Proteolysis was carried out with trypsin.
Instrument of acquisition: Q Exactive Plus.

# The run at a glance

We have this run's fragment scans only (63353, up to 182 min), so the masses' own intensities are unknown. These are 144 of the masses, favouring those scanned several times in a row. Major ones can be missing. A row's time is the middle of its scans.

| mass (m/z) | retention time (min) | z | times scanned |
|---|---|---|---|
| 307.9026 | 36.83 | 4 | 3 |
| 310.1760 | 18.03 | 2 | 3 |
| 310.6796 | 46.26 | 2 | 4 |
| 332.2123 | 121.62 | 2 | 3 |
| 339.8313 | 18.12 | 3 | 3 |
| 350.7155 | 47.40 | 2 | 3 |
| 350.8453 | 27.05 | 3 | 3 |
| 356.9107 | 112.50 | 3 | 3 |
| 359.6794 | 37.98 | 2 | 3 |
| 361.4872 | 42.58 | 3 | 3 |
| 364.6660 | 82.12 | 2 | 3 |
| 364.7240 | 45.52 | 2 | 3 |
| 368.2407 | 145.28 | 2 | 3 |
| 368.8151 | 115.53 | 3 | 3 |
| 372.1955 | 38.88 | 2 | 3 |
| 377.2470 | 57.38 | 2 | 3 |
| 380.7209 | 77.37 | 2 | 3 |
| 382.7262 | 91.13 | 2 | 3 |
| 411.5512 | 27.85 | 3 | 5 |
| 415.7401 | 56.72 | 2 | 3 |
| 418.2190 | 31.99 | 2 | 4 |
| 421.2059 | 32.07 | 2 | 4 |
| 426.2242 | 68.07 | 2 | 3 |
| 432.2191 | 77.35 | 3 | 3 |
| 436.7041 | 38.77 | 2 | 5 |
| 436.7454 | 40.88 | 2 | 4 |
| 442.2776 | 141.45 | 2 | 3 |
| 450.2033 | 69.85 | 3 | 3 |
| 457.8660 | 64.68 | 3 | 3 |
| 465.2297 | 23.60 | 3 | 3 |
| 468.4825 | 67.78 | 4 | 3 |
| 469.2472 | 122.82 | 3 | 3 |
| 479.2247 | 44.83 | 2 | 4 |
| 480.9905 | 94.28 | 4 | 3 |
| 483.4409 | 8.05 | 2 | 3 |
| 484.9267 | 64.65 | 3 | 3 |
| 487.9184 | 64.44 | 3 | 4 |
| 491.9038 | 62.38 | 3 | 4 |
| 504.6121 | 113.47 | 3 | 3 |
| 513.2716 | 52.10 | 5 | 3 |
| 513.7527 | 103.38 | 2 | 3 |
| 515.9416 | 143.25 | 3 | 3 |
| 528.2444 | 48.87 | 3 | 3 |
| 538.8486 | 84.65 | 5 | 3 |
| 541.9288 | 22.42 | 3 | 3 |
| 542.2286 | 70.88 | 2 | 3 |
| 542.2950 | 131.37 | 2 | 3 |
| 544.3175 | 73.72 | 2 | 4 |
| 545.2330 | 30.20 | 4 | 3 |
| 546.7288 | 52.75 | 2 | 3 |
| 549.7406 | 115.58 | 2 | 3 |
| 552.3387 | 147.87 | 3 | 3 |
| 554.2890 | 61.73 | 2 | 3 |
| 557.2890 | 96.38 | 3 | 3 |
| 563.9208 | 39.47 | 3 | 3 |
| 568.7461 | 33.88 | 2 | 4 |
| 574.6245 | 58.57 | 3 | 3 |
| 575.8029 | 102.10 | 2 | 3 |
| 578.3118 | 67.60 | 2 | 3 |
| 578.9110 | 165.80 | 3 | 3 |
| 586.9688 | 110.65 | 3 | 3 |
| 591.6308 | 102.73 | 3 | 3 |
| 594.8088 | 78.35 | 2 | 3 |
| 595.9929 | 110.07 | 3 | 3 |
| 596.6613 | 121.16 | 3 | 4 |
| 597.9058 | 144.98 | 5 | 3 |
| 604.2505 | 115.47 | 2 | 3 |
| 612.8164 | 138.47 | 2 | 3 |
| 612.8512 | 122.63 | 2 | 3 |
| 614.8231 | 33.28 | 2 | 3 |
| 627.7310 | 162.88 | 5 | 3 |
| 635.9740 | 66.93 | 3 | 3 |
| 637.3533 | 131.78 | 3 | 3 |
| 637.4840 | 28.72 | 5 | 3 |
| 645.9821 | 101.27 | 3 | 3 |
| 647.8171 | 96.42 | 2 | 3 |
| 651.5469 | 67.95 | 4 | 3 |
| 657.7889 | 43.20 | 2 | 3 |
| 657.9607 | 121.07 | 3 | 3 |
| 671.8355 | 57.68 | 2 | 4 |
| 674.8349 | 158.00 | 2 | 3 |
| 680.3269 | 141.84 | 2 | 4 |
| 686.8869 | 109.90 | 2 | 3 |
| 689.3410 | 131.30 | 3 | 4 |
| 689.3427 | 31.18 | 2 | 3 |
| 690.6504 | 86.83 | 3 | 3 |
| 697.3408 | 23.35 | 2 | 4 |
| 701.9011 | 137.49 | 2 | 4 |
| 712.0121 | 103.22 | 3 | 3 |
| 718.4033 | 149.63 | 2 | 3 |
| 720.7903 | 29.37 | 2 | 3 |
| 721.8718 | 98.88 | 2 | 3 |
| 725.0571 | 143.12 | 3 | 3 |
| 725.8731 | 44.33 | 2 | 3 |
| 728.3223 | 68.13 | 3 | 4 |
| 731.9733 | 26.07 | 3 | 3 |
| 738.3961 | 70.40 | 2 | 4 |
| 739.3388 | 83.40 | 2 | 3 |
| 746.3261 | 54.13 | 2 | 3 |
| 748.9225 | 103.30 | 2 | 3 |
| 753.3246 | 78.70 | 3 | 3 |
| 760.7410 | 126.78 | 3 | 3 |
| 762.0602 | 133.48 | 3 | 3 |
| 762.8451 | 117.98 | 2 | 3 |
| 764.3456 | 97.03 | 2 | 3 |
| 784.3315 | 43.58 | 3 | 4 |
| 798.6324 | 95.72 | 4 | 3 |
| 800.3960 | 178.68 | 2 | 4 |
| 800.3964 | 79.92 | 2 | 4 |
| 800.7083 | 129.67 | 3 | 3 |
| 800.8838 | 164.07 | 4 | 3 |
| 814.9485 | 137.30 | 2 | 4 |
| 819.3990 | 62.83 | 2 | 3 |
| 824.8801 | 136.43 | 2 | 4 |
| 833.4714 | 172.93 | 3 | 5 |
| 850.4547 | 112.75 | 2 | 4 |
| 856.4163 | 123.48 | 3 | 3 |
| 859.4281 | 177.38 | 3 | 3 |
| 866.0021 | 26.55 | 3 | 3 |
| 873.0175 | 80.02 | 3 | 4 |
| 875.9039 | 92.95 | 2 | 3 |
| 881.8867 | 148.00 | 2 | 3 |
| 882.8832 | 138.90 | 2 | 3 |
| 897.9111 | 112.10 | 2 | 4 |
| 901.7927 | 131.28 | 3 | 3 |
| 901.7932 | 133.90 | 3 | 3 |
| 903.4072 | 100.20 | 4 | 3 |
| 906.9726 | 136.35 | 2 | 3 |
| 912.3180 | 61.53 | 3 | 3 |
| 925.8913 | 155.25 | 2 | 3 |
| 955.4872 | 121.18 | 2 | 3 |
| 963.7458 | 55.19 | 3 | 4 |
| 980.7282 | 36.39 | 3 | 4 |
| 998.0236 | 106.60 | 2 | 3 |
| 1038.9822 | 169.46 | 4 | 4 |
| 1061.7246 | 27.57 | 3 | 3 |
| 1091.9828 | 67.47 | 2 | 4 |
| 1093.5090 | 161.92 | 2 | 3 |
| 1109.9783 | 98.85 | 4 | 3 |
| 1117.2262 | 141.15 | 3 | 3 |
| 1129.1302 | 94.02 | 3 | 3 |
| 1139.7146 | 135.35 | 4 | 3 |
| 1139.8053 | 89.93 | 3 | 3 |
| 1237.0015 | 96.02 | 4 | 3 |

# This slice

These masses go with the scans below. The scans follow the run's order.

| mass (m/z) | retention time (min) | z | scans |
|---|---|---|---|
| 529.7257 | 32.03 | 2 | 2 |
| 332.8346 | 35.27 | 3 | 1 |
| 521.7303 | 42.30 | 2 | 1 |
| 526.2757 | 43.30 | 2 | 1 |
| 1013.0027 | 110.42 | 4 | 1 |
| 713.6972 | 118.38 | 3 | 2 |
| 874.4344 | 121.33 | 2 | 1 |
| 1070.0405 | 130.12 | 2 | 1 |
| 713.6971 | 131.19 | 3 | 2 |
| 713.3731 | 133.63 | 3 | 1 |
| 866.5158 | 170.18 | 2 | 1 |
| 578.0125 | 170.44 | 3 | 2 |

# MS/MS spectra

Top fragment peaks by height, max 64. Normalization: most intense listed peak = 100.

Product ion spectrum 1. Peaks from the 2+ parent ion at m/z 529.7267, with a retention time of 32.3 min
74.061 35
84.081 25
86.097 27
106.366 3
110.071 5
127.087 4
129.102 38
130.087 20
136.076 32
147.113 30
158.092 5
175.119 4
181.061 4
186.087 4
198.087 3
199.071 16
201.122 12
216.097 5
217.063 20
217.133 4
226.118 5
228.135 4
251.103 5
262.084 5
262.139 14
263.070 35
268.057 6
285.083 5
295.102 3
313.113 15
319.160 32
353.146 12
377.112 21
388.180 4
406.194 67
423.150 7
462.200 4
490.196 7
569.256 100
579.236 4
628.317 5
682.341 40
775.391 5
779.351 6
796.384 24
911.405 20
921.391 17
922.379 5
Peptide matches:
  M(+15.99)DNIYSGDK, probability 99%
Peak labels: 84.081 immonium K-NH3, 86.097 immonium L/I, 129.102 y1-H2O, 130.087 y1-NH3, 136.076 immonium Y, 147.113 y1, 199.071 b2-CH4SO, 228.135 int NI, 251.103 int YS, 262.139 y2, 263.070 b2, 313.113 b3-CH4SO, 319.160 y3, 377.112 b3, 388.180 y4-H2O, 406.194 y4, 423.150 int YSGD, 462.200 a4, 490.196 b4, 569.256 y5, 682.341 y6, 779.351 y7-NH3, 796.384 y7, 911.405 y8

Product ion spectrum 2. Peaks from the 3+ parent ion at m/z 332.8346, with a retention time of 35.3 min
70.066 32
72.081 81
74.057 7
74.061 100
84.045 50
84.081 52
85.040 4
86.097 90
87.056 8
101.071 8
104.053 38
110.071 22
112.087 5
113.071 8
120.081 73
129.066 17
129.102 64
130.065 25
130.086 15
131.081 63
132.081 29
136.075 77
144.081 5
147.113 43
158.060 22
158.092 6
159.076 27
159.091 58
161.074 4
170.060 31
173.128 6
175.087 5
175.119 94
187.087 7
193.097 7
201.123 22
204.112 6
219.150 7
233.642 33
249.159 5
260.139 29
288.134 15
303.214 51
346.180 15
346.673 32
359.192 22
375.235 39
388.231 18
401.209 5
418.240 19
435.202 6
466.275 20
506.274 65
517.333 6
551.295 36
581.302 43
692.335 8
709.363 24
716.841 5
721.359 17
Peptide matches:
  TWQDYKR, probability 99%
Peak labels: 74.061 a1, 84.045 immonium Q-NH3, 84.081 immonium K-NH3, 101.071 immonium Q, 112.087 immonium R-NH3, 136.075 immonium Y, 158.092 y1-NH3, 159.091 immonium W, 175.119 y1, 233.642 y3^2+, 260.139 a2, 288.134 b2, 303.214 y2, 346.180 y5-H2O^2+, 346.673 y5-NH3^2+, 466.275 y3, 581.302 y4, 692.335 y5-NH3, 709.363 y5

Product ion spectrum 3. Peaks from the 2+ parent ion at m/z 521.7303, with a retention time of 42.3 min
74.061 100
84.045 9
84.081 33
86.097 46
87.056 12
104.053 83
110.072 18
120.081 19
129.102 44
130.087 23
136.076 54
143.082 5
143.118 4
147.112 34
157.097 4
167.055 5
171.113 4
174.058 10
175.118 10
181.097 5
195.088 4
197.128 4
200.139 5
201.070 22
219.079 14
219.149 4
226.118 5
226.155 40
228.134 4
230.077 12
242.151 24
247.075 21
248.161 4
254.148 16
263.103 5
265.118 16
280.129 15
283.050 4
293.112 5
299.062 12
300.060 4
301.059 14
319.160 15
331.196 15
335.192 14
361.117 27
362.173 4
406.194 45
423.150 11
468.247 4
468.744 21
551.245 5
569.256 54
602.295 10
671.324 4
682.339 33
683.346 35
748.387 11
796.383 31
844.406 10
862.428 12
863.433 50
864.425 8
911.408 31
Relative to scan 1, this peptide measures about 15.99 Da lighter. Shared peaks include that scan's y1, y3, y4, y5, y6, y7 and y8. Shifted by that mass: scan 1's b2 to 247.075, b3 to 361.117.
Peptide matches:
  MDNIYSGDK, probability 99%
Peak labels: 84.081 immonium K-NH3, 86.097 immonium L/I, 87.056 immonium N, 104.053 immonium M, 129.102 y1-H2O, 130.087 y1-NH3, 136.076 immonium Y, 147.112 y1, 195.088 y4-NH3^2+, 200.139 int NI-CO, 219.079 a2, 228.134 int NI, 230.077 int DN, 247.075 b2, 319.160 y3, 361.117 b3, 406.194 y4, 423.150 int YSGD, 551.245 y5-H2O, 569.256 y5, 682.339 y6, 796.383 y7, 911.408 y8

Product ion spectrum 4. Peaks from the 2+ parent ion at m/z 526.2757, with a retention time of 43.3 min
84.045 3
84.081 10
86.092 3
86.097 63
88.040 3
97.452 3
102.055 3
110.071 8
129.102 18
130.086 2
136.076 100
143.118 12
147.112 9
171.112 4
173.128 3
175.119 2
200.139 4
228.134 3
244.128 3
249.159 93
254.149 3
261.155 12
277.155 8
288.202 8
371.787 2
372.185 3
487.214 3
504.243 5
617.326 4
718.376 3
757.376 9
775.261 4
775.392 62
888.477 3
Peptide matches:
  YIGTLNENK, probability 99%
Peak labels: 84.045 immonium E-H2O, 84.081 immonium K-NH3, 86.097 immonium L/I, 102.055 immonium E, 129.102 y1-H2O, 130.086 y1-NH3, 136.076 immonium Y, 143.118 int IG-CO, 147.112 y1, 171.112 int IG, 200.139 int LN-CO, 228.134 int LN, 244.128 y2-NH3, 249.159 a2, 261.155 y2, 277.155 b2, 372.185 y3-H2O, 487.214 y4-NH3, 504.243 y4, 617.326 y5, 718.376 y6, 757.376 y7-H2O, 775.392 y7, 888.477 y8

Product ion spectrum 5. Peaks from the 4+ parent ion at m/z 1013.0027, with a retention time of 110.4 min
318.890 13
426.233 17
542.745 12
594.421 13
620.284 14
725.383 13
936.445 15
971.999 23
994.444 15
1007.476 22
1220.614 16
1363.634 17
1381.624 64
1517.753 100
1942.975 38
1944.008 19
Peptide matches:
  NSVLGHEQAASAESPGATALDVPAEKPEASGPQELYTGLR isolated at M+1, probability 60%
Peak labels: 426.233 y7^2+, 936.445 b9, 971.999 y18^2+, 1007.476 b10, 1220.614 y11, 1363.634 b14-H2O, 1381.624 b14, 1517.753 y14, 1942.975 y18

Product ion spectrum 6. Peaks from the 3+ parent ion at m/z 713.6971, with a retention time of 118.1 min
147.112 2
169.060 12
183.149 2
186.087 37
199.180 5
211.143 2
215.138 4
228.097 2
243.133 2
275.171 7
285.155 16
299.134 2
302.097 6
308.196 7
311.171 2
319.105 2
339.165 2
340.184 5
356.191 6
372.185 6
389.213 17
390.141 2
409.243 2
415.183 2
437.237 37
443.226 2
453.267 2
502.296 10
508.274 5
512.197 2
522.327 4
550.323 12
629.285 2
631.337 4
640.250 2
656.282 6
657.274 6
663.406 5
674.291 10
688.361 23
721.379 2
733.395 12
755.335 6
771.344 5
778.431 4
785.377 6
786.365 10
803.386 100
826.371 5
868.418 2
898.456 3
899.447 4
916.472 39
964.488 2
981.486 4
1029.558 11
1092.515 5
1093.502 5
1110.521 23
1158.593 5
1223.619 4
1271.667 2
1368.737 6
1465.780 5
Peptide matches:
  GQVASC(+57.02)APPLEILN(+0.98)GEINGAK, probability 99%
Peak labels: 147.112 y1, 169.060 b2-NH3, 183.149 int PL-CO, 186.087 b2, 211.143 int PL, 215.138 int LE-CO, 243.133 int LE, 275.171 y3, 285.155 b3, 302.097 int N(+0.98)GE, 308.196 int PPL, 319.105 int ASC(+57.02), 339.165 b4-NH3, 340.184 int PLE, 356.191 b4, 372.185 y4-NH3, 389.213 y4, 390.141 int ASC(+57.02)A, 415.183 int LN(+0.98)GE, 437.237 int PPLE, 443.226 b5, 453.267 int PLEI, 502.296 y5, 550.323 int PPLEI, 631.337 y6, 656.282 b7-H2O, 663.406 int PPLEIL, 674.291 b7, 688.361 y7, 733.395 y14^2+, 771.344 b8, 785.377 y8-H2O, 786.365 y8-NH3, 803.386 y8, 898.456 y9-H2O, 899.447 y9-NH3, 916.472 y9, 981.486 b10, 1029.558 y10, 1092.515 b11-H2O, 1093.502 b11-NH3, 1110.521 b11, 1158.593 y11, 1368.737 y13, 1465.780 y14

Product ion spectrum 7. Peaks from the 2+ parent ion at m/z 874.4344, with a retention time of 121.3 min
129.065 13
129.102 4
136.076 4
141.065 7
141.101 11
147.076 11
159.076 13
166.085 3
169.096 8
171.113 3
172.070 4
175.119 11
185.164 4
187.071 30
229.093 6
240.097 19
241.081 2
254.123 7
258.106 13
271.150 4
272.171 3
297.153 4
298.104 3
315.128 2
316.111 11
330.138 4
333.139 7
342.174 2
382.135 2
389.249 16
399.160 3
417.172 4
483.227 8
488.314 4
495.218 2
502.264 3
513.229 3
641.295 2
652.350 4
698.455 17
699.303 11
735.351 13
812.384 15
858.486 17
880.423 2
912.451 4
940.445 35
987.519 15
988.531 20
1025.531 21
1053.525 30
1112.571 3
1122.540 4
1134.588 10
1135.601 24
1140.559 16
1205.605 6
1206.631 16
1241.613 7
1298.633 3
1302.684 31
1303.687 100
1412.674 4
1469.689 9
Peptide matches:
  GEEQPAFEC(+57.02)PLVTLR isolated at M+2, probability 99%
Peak labels: 159.076 a2, 175.119 y1, 187.071 b2, 297.153 int QPA, 298.104 b3-H2O, 316.111 b3, 389.249 y3, 488.314 y4, 698.455 y6, 858.486 y7, 987.519 y8, 1134.588 y9, 1135.601 y9 isotope, 1302.684 y11, 1303.687 y11 isotope

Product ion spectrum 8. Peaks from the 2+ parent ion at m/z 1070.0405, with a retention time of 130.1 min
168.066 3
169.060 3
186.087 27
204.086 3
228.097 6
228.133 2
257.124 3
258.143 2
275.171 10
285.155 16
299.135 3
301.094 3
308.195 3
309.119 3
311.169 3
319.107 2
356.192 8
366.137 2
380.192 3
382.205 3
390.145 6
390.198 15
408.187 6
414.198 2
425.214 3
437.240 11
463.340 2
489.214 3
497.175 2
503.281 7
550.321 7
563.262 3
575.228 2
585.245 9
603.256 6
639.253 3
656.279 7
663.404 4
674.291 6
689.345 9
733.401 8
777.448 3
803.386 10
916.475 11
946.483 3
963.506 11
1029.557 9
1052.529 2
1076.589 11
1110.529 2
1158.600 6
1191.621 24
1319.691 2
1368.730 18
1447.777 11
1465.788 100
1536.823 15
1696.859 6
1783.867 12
Same neutral mass as scan 6, at another charge, but 12 min later. A modification may sit on another residue here, which would move the fragments between the two sites. Shared peaks include scan 6's y3, y8, y9, y10, y11, y13, y14 and y14^2+.
Peptide matches:
  GQVASC(+57.02)APPLEILNGEIN(+0.98)GAK, probability 99%
Peak labels: 169.060 b2-NH3, 186.087 b2, 228.133 int QV, 258.143 y3-NH3, 275.171 y3, 285.155 b3, 301.094 int ASC(+57.02)-H2O, 308.195 int PPL, 319.107 int ASC(+57.02), 356.192 b4, 390.145 int ASC(+57.02)A, 390.198 y4, 414.198 int LNGE, 425.214 b5-H2O, 437.240 int PPLE, 503.281 y5, 550.321 int PPLEI, 585.245 b6-H2O, 603.256 b6, 656.279 b7-H2O, 663.404 int PPLEIL, 674.291 b7, 689.345 y7, 733.401 y14^2+, 803.386 y8, 916.475 y9, 1029.557 y10, 1110.529 b11, 1158.600 y11, 1368.730 y13, 1447.777 y14-H2O, 1465.788 y14, 1536.823 y15, 1696.859 y16, 1783.867 y17

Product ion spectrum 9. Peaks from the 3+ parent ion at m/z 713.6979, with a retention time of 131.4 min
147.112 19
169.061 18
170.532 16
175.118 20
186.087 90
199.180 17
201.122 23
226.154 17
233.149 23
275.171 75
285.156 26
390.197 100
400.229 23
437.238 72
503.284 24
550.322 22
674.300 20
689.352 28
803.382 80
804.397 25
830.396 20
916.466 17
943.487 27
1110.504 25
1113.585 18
Same precursor as scan 6, but 13 min later. A modification may sit on another residue here, which would move the fragments between the two sites. The peaks in common include scan 6's b2, b3, b7, b11, y1, y3, y8 and y9.
Peptide matches:
  GQVASC(+57.02)APPLEILNGEIN(+0.98)GAK, probability 99%
Peak labels: 147.112 y1, 169.061 b2-NH3, 186.087 b2, 201.122 y2-NH3, 275.171 y3, 285.156 b3, 390.197 y4, 437.238 int PPLE, 503.284 y5, 550.322 int PPLEI, 674.300 b7, 689.352 y7, 803.382 y8, 916.466 y9, 1110.504 b11

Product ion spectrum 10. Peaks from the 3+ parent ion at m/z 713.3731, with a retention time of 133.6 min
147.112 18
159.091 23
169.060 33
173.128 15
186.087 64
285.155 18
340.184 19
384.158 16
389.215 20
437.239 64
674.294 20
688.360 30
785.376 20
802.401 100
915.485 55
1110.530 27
Relative to scan 8, this peptide measures about 0.97 Da lighter. Recurring here: scan 8's b2, b3, b7 and b11. Shifted by that mass: that scan's y7 to 688.360, y8 to 802.401.
Peptide matches:
  GQVASC(+57.02)APPLEILNGEINGAK, probability 90%
Peak labels: 147.112 y1, 169.060 b2-NH3, 186.087 b2, 285.155 b3, 340.184 int PLE, 389.215 y4, 437.239 int PPLE, 674.294 b7, 688.360 y7, 785.376 y8-NH3, 802.401 y8, 915.485 y9, 1110.530 b11

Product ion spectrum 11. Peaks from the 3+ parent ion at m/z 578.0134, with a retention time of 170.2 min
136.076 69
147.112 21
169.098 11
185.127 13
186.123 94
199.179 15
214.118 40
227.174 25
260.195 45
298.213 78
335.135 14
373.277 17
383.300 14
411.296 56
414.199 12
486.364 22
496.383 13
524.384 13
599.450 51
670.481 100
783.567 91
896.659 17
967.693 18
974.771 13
Peptide matches:
  NVEATSYALLALLLLK, probability 99%
Peak labels: 136.076 immonium Y, 147.112 y1, 185.127 int AL, 186.123 a2, 199.179 int LL-CO, 214.118 b2, 227.174 int LL, 260.195 y2, 298.213 int ALL, 373.277 y3, 411.296 int LLAL, 414.199 b4, 486.364 y4, 599.450 y5, 670.481 y6, 783.567 y7, 896.659 y8, 967.693 y9

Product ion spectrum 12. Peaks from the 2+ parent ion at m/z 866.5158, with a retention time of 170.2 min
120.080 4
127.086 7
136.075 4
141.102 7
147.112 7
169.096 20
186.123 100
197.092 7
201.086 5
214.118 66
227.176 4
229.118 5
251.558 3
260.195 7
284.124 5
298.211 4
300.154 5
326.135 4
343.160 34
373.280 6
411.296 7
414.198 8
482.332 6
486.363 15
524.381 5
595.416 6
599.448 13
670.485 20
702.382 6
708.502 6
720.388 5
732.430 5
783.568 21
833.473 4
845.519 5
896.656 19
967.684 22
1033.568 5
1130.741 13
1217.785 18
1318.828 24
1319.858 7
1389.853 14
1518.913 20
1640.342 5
Same neutral mass as scan 11, in a different charge state and at about the same time. Recurring here: scan 11's y2, y3, y4, y5, y6, y7, y8 and y9.
Peptide matches:
  NVEATSYALLALLLLK, probability 99%
Peak labels: 136.075 immonium Y, 147.112 y1, 186.123 a2, 197.092 b2-NH3, 201.086 int EA, 214.118 b2, 227.176 int LL, 229.118 int VE, 260.195 y2, 298.211 int ALL, 300.154 int VEA, 326.135 b3-NH3, 343.160 b3, 373.280 y3, 411.296 int LLAL, 414.198 b4, 486.363 y4, 599.448 y5, 670.485 y6, 783.568 y7, 896.656 y8, 967.684 y9, 1130.741 y10, 1217.785 y11, 1318.828 y12, 1389.853 y13, 1518.913 y14

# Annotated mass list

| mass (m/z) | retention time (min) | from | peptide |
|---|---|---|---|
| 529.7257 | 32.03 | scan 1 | M(+15.99)DNIYSGDK |
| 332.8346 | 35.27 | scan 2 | TWQDYKR |
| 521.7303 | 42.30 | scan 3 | MDNIYSGDK |
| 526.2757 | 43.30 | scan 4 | YIGTLNENK |
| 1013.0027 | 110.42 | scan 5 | NSVLGHEQAASAESPGATALDVPAEKPEASGPQELYTGLR isolated at M+1 (uncertain) |
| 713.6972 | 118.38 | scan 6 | GQVASC(+57.02)APPLEILN(+0.98)GEINGAK |
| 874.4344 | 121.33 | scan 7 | GEEQPAFEC(+57.02)PLVTLR isolated at M+2 |
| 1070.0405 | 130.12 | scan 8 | GQVASC(+57.02)APPLEILNGEIN(+0.98)GAK |
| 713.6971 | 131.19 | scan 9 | GQVASC(+57.02)APPLEILNGEIN(+0.98)GAK |
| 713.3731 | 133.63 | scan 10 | GQVASC(+57.02)APPLEILNGEINGAK |
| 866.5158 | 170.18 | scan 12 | NVEATSYALLALLLLK |
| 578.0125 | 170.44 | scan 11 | NVEATSYALLALLLLK |